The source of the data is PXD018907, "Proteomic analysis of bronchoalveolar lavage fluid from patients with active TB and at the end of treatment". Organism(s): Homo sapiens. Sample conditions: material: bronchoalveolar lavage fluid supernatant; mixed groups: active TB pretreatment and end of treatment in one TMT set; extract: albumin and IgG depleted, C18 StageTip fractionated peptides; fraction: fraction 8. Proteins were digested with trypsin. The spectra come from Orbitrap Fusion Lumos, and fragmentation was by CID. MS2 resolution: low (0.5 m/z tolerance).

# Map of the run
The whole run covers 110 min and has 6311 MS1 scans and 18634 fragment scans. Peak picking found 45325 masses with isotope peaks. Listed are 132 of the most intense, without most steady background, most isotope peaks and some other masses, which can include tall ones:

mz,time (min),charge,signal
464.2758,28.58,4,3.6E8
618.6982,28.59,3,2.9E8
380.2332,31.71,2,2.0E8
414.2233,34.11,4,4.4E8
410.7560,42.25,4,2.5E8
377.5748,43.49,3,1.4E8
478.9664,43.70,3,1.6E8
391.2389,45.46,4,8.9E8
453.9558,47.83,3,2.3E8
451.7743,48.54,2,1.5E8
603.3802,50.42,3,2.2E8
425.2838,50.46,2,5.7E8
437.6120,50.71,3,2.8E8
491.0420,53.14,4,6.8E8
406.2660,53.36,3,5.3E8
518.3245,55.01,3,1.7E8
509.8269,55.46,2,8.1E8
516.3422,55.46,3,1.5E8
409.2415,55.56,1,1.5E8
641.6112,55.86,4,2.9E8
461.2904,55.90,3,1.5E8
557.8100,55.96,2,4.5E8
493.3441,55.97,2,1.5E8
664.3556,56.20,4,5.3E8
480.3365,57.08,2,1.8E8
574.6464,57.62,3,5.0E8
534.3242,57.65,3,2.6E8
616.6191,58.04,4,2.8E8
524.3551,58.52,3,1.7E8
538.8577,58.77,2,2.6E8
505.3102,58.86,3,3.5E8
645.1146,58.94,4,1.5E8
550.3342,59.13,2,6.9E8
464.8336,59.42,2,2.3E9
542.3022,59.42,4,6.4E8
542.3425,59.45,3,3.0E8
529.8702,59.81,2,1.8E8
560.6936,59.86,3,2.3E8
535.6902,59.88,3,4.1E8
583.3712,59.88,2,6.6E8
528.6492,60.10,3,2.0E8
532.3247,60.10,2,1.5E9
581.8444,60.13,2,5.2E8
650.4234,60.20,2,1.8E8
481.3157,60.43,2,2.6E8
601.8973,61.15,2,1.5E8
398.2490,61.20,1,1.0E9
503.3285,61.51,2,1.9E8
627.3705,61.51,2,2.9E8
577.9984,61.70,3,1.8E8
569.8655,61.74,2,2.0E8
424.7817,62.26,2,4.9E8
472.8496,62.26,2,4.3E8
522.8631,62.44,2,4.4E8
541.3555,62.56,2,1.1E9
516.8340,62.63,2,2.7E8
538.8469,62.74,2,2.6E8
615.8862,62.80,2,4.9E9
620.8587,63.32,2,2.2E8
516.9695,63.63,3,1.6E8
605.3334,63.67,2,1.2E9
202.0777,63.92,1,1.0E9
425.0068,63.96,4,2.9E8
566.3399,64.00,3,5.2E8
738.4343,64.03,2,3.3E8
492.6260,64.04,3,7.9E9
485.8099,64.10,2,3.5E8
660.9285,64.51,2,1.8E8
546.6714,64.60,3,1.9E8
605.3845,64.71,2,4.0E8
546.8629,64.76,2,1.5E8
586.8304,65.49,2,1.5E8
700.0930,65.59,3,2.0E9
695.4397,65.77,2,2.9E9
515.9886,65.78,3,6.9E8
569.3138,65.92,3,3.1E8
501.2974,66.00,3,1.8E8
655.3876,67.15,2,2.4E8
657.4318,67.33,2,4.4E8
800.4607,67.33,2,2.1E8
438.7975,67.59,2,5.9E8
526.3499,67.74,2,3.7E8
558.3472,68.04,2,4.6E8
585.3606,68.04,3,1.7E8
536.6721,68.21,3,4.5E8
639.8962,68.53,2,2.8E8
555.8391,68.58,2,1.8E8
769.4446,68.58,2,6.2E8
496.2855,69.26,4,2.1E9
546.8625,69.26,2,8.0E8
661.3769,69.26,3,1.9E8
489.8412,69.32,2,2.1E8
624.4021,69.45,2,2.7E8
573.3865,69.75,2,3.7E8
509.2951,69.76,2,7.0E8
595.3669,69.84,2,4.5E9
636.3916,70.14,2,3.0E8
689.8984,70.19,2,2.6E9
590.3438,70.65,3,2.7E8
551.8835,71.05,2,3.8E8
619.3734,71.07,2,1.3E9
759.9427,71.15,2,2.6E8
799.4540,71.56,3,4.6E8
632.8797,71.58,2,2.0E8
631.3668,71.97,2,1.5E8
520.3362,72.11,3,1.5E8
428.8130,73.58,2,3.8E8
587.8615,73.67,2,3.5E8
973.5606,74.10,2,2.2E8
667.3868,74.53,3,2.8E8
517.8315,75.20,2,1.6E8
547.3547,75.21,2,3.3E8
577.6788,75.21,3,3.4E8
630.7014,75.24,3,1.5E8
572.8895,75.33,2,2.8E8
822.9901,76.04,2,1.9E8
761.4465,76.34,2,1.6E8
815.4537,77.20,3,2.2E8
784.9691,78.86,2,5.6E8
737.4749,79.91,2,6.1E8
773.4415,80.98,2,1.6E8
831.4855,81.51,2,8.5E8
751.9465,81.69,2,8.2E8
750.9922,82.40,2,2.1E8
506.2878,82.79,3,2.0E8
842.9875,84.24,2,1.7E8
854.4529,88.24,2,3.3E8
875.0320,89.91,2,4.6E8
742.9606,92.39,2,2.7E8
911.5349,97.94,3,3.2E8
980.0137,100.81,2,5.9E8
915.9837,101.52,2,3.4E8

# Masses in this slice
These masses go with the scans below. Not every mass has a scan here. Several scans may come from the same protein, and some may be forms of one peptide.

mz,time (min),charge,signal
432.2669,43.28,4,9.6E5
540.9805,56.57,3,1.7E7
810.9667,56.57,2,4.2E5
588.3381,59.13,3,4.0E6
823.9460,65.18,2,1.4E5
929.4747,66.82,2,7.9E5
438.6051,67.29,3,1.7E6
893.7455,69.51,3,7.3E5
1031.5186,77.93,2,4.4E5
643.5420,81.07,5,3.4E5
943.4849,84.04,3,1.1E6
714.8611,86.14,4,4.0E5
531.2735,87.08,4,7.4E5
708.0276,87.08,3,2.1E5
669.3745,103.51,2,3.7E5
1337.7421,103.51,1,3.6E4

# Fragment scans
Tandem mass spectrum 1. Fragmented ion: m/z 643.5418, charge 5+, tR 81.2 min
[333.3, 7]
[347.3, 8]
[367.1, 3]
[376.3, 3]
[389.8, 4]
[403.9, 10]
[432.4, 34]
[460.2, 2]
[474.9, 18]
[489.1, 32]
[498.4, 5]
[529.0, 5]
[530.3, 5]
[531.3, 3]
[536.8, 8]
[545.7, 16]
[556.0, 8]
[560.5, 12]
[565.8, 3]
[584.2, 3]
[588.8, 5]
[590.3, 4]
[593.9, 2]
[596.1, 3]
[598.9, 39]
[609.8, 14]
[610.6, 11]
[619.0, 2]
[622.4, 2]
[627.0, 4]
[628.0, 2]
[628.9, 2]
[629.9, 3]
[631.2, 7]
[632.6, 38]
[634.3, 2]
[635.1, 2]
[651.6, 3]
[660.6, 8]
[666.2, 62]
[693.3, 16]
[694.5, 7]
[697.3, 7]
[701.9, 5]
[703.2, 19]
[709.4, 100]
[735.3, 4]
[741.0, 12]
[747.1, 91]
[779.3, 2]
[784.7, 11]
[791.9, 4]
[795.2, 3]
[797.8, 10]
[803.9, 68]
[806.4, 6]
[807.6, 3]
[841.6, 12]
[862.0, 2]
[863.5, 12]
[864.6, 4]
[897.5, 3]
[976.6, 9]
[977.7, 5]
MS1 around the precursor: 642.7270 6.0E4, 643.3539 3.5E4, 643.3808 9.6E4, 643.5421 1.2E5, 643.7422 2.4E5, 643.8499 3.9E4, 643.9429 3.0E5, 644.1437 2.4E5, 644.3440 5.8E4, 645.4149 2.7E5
Putative peptide: [+229.1629]-HYYIGIIETTWDYASDHGEK[+229.1629]K[+229.1629] (prob. 99%)
Fragment annotation: y14+++ at 709.4 | y15+++ or y9++ at 747.1 | b11++ at 803.9 | y13+++ at 666.2 | y11+++ at 598.9 | y12+++ at 632.6 | b5++ at 432.4 | b6++ at 489.1 | b7++ at 545.7 | b3+ at 693.3 | b8++ at 609.8 | y18+++ at 841.6 | b5+ at 863.5 | y16+++ or b18+++ at 784.7 | b4++ at 403.9 | b6+ at 976.6 | y10+++ at 536.8 | b3++ at 347.3 | b3+ 13C at 694.5 | b4+ at 806.4 | b6+ 13C at 977.7 | b2+ at 530.3 | b5+ 13C at 864.6 | b1+ at 367.1 | y1+ at 376.3 | y11++ at 897.5 | b4+ 13C at 807.6

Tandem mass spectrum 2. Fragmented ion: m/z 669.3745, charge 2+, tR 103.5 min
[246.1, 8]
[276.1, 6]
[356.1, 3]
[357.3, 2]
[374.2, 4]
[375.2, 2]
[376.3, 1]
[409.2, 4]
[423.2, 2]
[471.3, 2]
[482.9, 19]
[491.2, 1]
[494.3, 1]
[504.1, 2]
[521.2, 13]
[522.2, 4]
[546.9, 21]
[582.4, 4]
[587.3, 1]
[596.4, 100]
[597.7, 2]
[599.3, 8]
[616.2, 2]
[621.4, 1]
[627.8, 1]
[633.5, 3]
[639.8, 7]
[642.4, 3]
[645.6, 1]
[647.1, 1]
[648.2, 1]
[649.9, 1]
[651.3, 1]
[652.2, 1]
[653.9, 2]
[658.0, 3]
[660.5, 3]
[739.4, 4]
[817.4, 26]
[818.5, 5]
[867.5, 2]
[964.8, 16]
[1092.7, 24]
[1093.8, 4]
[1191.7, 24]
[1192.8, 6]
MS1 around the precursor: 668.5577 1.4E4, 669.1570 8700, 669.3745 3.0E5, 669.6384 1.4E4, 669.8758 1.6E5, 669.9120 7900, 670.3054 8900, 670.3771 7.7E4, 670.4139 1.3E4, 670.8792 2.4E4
Putative peptide: [+229.1629]-AGLQAFFQVQ (prob. 99%)
Fragment annotation: b6+ at 817.4 | b9+ at 1191.7 | b8+ at 1092.7 | b7+ at 964.8 | y4+ at 521.2 | b4+ at 599.3 | y2+ at 246.1 | b9+ 13C at 1192.8 | b6+ 13C at 818.5 | y3+ at 374.2 | y4+ 13C at 522.2 | b8+ 13C at 1093.8 | b4-NH3+ at 582.4 | y6+ at 739.4 | parent-H2O++ at 660.5 | y3-H2O+ at 356.1 | a5+ at 642.4 | b3+ at 471.3

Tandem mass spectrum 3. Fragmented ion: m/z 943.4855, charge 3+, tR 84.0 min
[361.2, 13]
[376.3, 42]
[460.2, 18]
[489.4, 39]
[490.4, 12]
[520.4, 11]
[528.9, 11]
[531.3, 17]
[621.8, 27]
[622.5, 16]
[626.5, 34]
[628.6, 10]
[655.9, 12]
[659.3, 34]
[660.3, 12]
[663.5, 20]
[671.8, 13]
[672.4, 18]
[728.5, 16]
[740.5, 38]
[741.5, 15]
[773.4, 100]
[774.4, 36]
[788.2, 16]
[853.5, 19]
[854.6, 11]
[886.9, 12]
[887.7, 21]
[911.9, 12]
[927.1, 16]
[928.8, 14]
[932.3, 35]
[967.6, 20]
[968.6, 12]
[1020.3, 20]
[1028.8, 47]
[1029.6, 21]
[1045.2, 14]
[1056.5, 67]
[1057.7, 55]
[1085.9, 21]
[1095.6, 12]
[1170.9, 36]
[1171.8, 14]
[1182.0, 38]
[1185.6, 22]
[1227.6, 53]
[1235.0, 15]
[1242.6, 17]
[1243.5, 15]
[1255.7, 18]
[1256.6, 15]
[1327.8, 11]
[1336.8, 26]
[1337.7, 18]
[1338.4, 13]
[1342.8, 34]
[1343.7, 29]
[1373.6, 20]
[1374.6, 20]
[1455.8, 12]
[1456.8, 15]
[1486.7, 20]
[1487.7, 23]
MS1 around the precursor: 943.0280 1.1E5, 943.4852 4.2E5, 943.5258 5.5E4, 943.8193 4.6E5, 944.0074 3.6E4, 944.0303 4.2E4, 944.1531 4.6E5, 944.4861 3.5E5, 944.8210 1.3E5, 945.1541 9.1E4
Putative peptide: [+229.1629]-MVAQNPGEWMLSC[+57.0215]QNLNHLK[+229.1629] (prob. 99%)
Fragment annotation: b5+ at 773.4 | b8+ at 1056.5 | b8+ 13C at 1057.7 | b19++ at 1227.6 | y15++ at 1028.8 | y1+ at 376.3 | y2+ at 489.4 | y4+ at 740.5 | b5+ 13C at 774.4 | b18++ at 1170.9 | b4+ at 659.3 | y3+ at 626.5 | y9+ at 1342.8 | y9+ 13C at 1343.7 | y16++ at 1085.9 | b10+ at 1373.6 | b11+ at 1486.7 | y6+ at 967.6 | b10+ 13C at 1374.6 | y5+ at 853.5 | b2+ at 460.2 | y8+ at 1255.7 | b3+ at 531.3 | b9+ at 1242.6 | y10++ at 728.5 | b9+ 13C at 1243.5 | y4+ 13C at 741.5 | y8+ 13C at 1256.6 | y19++ at 1235.0 | b16++ at 1045.2 | b1+ at 361.2 | y7+ at 1095.6 | y6+ 13C at 968.6 | y10+ at 1455.8 | y12++ at 886.9 | b4+ 13C at 660.3 | y2+ 13C at 490.4 | y5+ 13C at 854.6

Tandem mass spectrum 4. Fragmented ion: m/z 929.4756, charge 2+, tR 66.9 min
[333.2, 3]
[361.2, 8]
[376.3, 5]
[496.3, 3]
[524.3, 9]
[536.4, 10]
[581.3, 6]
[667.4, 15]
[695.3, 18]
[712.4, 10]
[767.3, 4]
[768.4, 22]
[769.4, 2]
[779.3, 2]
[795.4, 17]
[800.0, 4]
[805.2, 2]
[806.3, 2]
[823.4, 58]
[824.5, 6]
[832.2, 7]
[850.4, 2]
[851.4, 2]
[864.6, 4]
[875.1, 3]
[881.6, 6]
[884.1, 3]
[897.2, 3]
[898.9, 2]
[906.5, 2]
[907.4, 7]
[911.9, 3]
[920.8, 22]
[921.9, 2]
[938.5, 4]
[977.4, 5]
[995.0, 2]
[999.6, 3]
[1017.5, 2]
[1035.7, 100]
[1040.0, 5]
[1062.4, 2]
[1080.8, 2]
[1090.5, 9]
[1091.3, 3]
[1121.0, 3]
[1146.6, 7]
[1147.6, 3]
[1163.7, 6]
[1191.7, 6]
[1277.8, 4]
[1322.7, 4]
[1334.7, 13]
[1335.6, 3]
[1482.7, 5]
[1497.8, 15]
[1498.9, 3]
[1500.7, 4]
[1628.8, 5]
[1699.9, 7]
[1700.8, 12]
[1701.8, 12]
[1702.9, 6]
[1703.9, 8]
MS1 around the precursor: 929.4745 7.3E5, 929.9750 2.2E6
Putative peptide: [+229.1629]-MYGNQPGLTMC[+57.0215]K[+229.1629] (prob. 99%)
Fragment annotation: y7+ at 1035.7 | b5+ at 823.4 | y4+ at 768.4 | parent-H2O++ at 920.8 | b4+ at 695.3 | a5+ at 795.4 | y3+ at 667.4 | y11+ at 1497.8 | y10+ at 1334.7 | y2+ at 536.4 | b8+ at 1090.5 | b2+ at 524.3 | b1+ at 361.2 | y8-NH3+ at 1146.6 | b9+ at 1191.7 | b3+ at 581.3 | b5+ 13C at 824.5 | y5+ at 881.6 | b7+ at 977.4 | y1+ at 376.3 | b11+ at 1482.7 | y9+ at 1277.8 | y6+ at 938.5 | b10+ at 1322.7 | a2+ at 496.3 | y8-NH3+ 13C at 1147.6 | a1+ at 333.2 | y11+ 13C at 1498.9 | y10+ 13C at 1335.6 | y7-H2O+ at 1017.5 | y4+ 13C at 769.4 | b5-NH3+ at 806.3

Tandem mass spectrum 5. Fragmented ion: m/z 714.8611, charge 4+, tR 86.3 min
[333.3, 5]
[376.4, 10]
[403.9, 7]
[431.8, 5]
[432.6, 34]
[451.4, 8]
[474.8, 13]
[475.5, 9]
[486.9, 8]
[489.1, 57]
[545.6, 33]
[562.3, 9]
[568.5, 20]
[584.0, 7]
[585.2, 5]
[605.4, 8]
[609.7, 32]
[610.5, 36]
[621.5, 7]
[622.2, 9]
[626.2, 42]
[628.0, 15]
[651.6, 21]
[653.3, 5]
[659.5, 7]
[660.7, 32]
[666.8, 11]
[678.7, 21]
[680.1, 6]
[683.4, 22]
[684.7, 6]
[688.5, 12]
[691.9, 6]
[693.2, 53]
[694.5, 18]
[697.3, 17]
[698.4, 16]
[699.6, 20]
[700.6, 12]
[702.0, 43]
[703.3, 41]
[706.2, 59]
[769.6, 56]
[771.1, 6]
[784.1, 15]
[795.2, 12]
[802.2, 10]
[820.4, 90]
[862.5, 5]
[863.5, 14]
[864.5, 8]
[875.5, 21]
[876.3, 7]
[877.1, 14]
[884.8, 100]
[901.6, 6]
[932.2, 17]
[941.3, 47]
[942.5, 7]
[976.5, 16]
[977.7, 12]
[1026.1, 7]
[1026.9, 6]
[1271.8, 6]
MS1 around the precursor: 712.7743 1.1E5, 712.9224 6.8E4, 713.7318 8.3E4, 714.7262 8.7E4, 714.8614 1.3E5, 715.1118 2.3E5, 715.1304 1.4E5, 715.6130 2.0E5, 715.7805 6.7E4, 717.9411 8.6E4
Relative to scan 1, this peptide measures about 357.26 Da lighter. Shared peaks include that scan's b4++, b5+, b5++, b6+, b6++, b7++, b8++ and y1+.
Putative peptide: [+229.1629]-HYYIGIIETTWDYASDHGEK[+229.1629] (prob. 99%)
Fragment annotation: y13++ at 884.8 | y12++ at 820.4 | b6++ at 489.1 | y11++ at 769.6 | b3+ at 693.2 | y14++ at 941.3 | b10-H2O++ at 702.0 | b5++ at 432.6 | b7++ at 545.6 | b9++ at 660.7 | b8++ at 609.7 | y13-H2O++ at 875.5 | y8++ at 568.5 | y4+ at 699.6 | b6+ at 976.5 | y14+++ at 628.0 | b5+ at 863.5 | b6+ 13C at 977.7 | b11-H2O++ at 795.2 | y4+ 13C at 700.6 | y1+ at 376.4 | y3+ at 562.3 | b5+ 13C at 864.5 | y6++ at 451.4 | y7++ at 486.9 | b4++ at 403.9 | y16++ at 1026.1 | y6+ at 901.6

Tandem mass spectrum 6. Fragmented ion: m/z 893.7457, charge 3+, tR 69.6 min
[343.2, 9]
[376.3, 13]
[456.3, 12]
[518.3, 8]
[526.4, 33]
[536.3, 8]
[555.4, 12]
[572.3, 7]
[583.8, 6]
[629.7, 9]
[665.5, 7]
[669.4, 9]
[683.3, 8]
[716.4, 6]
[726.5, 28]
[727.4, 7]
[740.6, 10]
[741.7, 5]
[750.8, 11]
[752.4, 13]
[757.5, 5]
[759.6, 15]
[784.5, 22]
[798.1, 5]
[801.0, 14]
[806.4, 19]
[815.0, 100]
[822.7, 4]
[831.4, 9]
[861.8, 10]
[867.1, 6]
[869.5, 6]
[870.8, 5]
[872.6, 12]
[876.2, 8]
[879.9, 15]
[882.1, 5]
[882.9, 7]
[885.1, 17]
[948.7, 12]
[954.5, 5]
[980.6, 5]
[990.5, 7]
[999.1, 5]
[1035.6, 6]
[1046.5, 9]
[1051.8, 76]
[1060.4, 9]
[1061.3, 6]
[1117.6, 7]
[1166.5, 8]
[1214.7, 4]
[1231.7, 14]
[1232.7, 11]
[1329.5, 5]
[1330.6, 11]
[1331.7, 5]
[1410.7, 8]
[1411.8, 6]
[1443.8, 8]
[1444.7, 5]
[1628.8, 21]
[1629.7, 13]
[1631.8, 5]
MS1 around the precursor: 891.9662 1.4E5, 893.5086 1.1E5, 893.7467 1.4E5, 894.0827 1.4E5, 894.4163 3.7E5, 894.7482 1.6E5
Putative peptide: [+229.1629]-MHSMN[+0.9840]GFMYGNQPGLTM[+15.9949]C[+57.0215]K[+229.1629] (prob. 95%)
Fragment annotation: b12++ at 815.0 | y7+ at 1051.8 | y7++ at 526.4 | y4+ at 784.5 | b12+ at 1628.8 | b12+ 13C at 1629.7 | y1+ at 376.3 | b15++ at 948.7 | b11++ at 750.8 | b5+ at 831.4 | y3+ at 683.3 | b8+ at 1166.5 | y2+ at 536.3 | b7+ at 1035.6 | b8++ at 583.8 | b4+ at 716.4 | y11++ at 757.5 | b16++ at 999.1 | y6+ at 954.5 | b9+ at 1329.5

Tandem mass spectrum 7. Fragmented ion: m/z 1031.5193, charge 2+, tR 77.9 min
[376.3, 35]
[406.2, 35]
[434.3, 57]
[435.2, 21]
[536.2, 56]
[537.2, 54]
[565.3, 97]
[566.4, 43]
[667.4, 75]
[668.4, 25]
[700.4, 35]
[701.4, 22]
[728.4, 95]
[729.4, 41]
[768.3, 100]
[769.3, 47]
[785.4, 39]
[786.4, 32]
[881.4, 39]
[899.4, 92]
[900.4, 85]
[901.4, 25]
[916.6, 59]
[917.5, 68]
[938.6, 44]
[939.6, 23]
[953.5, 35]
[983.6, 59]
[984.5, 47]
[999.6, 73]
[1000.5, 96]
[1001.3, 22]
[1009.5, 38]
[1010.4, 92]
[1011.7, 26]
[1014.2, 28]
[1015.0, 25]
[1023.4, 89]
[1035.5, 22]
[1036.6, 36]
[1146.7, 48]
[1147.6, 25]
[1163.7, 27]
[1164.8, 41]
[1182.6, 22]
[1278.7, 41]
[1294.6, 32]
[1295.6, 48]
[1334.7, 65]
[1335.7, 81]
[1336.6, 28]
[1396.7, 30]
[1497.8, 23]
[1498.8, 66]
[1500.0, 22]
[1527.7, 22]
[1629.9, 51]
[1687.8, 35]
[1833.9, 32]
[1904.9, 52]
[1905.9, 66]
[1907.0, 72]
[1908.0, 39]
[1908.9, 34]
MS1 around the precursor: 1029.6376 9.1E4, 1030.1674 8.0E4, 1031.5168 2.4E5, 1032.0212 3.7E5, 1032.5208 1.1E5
Relative to scan 4, the neutral mass is about 204.09 Da heavier. The peaks in common include scan 4's y1+, y2+, y3+, y4+, y6+, y7+, y10+ and y11+. Shifted by that mass: scan 4's b1+ to 565.3 (b3+ here), b2+ to 728.4 (b4+ here), b3+ to 785.4 (b5+ here), b4+ to 899.4 (b6+ here), b8+ to 1294.6 (b10+ here).
Putative peptide: [+229.1629]-GFMYGNQPGLTMC[+57.0215]K[+229.1629] (prob. 99%)
Fragment annotation: y4+ at 768.3 | b3+ at 565.3 | b4+ at 728.4 | b6+ at 899.4 | y3+ at 667.4 | y10+ at 1334.7 | b2+ at 434.3 | y2+ at 536.2 | y4+ 13C at 769.3 | y6+ at 938.6 | b3+ 13C at 566.4 | b4+ 13C at 729.4 | y5+ or b6-H2O+ at 881.4 | b5+ at 785.4 | b7-H2O+ at 1009.5 | y1+ at 376.3 | a4+ at 700.4 | a2+ at 406.2 | b10+ at 1294.6 | y8+ at 1163.7 | y3+ 13C at 668.4 | y11+ at 1497.8 | y6+ 13C at 939.6 | y7+ at 1035.5 | b2+ 13C at 435.2

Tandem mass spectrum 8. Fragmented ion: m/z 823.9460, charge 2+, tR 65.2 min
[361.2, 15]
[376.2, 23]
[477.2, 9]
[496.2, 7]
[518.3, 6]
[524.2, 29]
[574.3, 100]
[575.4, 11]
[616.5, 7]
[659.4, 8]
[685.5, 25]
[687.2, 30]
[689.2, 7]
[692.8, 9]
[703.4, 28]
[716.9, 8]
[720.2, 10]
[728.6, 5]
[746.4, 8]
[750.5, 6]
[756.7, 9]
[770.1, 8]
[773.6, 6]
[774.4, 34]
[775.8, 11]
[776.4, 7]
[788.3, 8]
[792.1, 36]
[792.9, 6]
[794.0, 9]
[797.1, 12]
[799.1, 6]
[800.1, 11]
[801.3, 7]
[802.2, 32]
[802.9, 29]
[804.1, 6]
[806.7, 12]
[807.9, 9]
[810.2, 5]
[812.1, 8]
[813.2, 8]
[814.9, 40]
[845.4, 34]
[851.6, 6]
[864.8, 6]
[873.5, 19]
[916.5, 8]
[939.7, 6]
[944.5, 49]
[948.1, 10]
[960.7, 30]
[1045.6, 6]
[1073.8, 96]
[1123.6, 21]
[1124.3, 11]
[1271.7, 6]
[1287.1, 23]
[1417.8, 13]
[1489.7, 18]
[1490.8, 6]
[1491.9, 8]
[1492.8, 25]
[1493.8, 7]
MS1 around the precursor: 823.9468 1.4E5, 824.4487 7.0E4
Putative peptide: [+229.1629]-MYYSAVEPTK[+229.1629] (prob. 99%)
Fragment annotation: y3+ at 574.3 | b7+ at 1073.8 | b6+ at 944.5 | parent-H2O++ at 814.9 | b5+ at 845.4 | b4+ at 774.4 | y5+ at 802.2 | b3+ at 687.2 | y7+ at 960.7 | b2+ at 524.2 | y4+ at 703.4 | y4-H2O+ at 685.5 | y1+ at 376.2 | y8+ at 1123.6 | y6+ at 873.5 | b1+ at 361.2 | y3+ 13C at 575.4 | y2+ at 477.2 | a4+ at 746.4 | a3+ at 659.4 | a6+ at 916.5 | a2+ at 496.2 | a7+ at 1045.6 | b9+ at 1271.7

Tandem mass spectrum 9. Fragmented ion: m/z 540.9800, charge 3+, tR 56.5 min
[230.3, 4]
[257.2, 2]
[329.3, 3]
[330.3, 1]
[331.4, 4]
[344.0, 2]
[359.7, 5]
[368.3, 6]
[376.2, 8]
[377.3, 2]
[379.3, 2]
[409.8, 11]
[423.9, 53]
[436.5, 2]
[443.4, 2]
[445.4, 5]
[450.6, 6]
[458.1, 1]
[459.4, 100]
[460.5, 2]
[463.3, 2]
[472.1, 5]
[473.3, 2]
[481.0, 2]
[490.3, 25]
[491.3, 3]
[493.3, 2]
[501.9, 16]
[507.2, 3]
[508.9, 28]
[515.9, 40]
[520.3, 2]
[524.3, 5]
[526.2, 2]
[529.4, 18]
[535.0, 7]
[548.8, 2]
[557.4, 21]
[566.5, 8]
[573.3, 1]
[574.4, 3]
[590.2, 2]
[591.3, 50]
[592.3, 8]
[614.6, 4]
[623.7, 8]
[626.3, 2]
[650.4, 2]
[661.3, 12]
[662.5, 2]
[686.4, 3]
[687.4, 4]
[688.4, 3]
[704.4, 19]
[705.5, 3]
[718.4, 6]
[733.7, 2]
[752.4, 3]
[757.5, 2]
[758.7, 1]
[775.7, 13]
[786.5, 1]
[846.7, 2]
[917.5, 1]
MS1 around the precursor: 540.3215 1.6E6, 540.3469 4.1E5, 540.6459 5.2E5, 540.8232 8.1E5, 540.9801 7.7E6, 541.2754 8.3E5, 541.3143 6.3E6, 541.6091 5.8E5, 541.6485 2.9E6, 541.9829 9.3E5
Putative peptide: [+229.1629]-FFHGQALTNK[+229.1629] (prob. 99%)
Fragment annotation: b6++ at 459.4 | b5++ at 423.9 | y3+ at 591.3 | b7++ at 515.9 | y2+ at 490.3 | b8-H2O++ at 557.4 | y4+ at 704.4 | y5+ at 775.7 | b3+ at 661.3 | y9-H2O+++ or y9-NH3+++ at 409.8 | y1+ at 376.2 | y3+ 13C at 592.3 | b8++ at 566.5 | b4+ at 718.4 | b4++ at 359.7 | b2+ at 524.3 | y4-NH3+ at 687.4 | y2+ 13C at 491.3 | y4-H2O+ at 686.4 | y4+ 13C at 705.5 | b3+ 13C at 662.5 | b6+ at 917.5

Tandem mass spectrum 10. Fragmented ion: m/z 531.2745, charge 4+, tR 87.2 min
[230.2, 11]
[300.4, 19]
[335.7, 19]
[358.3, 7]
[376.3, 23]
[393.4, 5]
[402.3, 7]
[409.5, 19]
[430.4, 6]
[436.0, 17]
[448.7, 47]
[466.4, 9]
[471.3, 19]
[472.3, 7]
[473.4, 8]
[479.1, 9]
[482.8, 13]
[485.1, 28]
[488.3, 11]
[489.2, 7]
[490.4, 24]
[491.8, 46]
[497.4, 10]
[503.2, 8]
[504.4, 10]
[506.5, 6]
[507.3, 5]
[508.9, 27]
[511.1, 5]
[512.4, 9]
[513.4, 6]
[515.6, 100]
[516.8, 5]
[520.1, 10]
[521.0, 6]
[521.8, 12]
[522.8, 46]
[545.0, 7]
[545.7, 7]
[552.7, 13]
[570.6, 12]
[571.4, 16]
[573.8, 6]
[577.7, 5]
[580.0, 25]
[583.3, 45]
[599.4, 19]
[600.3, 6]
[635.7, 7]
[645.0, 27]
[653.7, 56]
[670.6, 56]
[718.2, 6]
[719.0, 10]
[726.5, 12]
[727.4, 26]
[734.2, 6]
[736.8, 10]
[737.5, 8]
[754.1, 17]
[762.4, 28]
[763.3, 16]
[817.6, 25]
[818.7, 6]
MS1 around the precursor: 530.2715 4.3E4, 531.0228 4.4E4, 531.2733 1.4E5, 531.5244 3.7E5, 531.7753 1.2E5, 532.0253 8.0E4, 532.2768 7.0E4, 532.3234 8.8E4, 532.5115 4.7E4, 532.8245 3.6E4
Putative peptide: [+229.1629]-AGLQAFFQVQEC[+57.0215]NK[+229.1629], carrying an aluminium ion in place of three protons (+23.958 Da) at an undetermined site (prob. 90%)
Fragment annotation: b5+ at 670.6 | y8++ at 653.7 | y10++ at 762.4 | y7++ at 580.0 | y2+ at 490.4 | y1+ at 376.3 | b4+ at 599.4 | b3+ at 471.3 | b7++ at 482.8 | y5++ at 466.4 | y2-NH3+ at 473.4 | y4++ at 402.3 | b4+ 13C at 600.3

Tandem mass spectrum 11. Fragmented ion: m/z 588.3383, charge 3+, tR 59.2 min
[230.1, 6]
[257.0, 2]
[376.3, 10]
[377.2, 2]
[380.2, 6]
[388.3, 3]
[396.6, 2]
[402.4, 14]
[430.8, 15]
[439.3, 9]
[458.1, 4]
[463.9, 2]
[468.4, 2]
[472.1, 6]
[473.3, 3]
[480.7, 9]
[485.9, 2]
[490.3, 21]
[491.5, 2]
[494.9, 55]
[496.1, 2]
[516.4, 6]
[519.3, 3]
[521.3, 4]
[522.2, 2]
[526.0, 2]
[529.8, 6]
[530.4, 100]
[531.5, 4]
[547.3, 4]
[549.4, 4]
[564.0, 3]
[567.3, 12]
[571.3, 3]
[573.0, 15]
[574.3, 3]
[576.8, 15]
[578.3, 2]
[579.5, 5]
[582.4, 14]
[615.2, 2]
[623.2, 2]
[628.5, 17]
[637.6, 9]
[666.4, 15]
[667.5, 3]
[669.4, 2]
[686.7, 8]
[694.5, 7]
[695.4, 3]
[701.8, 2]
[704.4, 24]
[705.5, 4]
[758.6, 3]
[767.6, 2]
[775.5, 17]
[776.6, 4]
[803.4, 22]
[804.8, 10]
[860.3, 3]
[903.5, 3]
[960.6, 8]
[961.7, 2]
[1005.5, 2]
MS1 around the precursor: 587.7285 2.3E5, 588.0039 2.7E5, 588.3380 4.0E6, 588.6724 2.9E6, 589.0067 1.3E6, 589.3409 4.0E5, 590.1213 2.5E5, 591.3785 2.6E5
Relative to scan 9, the neutral mass is about 142.07 Da heavier. Shared peaks include scan 9's y1+, y2+, y4+ and y5+. Shifted by that mass, divided by the ion's charge: scan 9's b2+ to 666.4 (b4+ here), b3+ to 803.4 (b5+ here), b4++ to 430.8 (b6++ here), b5++ to 494.9 (b7++ here), b6++ to 530.4 (b8++ here).
Putative peptide: [+229.1629]-AAFFHGQALTNK[+229.1629] (prob. 99%)
Fragment annotation: b8++ at 530.4 | b7++ at 494.9 | y4+ at 704.4 | b5+ at 803.4 | y2+ at 490.3 | y5+ at 775.5 | b10-H2O++ at 628.5 | b4+ at 666.4 | b6++ at 430.8 | parent-H2O+++ at 582.4 | b5++ at 402.4 | y1+ at 376.3 | y7++ at 480.7 | b10++ at 637.6 | y7+ at 960.6 | b11++ at 694.5 | y8++ at 549.4 | y4+ 13C at 705.5 | y5+ 13C at 776.6 | y6+ at 903.5 | y5++ at 388.3 | b3+ at 519.3 | y3-NH3+ at 574.3 | b4+ 13C at 667.5 | y7+ 13C at 961.7 | y2+ 13C at 491.5 | y1+ 13C at 377.2

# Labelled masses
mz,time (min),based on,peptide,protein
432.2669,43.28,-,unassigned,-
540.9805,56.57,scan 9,[+229.1629]-FFHGQALTNK[+229.1629],CP
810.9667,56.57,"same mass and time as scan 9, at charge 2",[+229.1629]-FFHGQALTNK[+229.1629],CP
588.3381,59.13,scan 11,[+229.1629]-AAFFHGQALTNK[+229.1629],CP
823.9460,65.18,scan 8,[+229.1629]-MYYSAVEPTK[+229.1629],CP
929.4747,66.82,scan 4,[+229.1629]-MYGNQPGLTMC[+57.0215]K[+229.1629],CP
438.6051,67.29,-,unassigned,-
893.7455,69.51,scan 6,[+229.1629]-MHSMN[+0.9840]GFMYGNQPGLTM[+15.9949]C[+57.0215]K[+229.1629],CP
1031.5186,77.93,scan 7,[+229.1629]-GFMYGNQPGLTMC[+57.0215]K[+229.1629],CP
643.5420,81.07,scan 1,[+229.1629]-HYYIGIIETTWDYASDHGEK[+229.1629]K[+229.1629],CP
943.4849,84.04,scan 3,[+229.1629]-MVAQNPGEWMLSC[+57.0215]QNLNHLK[+229.1629],CP
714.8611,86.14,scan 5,[+229.1629]-HYYIGIIETTWDYASDHGEK[+229.1629],CP
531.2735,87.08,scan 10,[+229.1629]-AGLQAFFQVQEC[+57.0215]NK[+229.1629] with an aluminium ion in place of three protons (+23.958 Da); the site is not settled,CP
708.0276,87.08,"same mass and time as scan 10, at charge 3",[+229.1629]-AGLQAFFQVQEC[+57.0215]NK[+229.1629] + an aluminium ion in place of three protons (+23.958 Da) (site open),CP
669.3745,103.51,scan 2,[+229.1629]-AGLQAFFQVQ,CP
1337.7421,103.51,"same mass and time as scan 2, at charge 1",[+229.1629]-AGLQAFFQVQ,CP

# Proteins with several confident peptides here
- Scans 1, 2, 3, 4, 5, 6, 7, 8, 9, 10 and 11: 11 peptides of Ceruloplasmin (CP, P00450). These scans cover residues 23-43, 296-307, 326-359, 538-547 and 620-638 of its 1065 residues.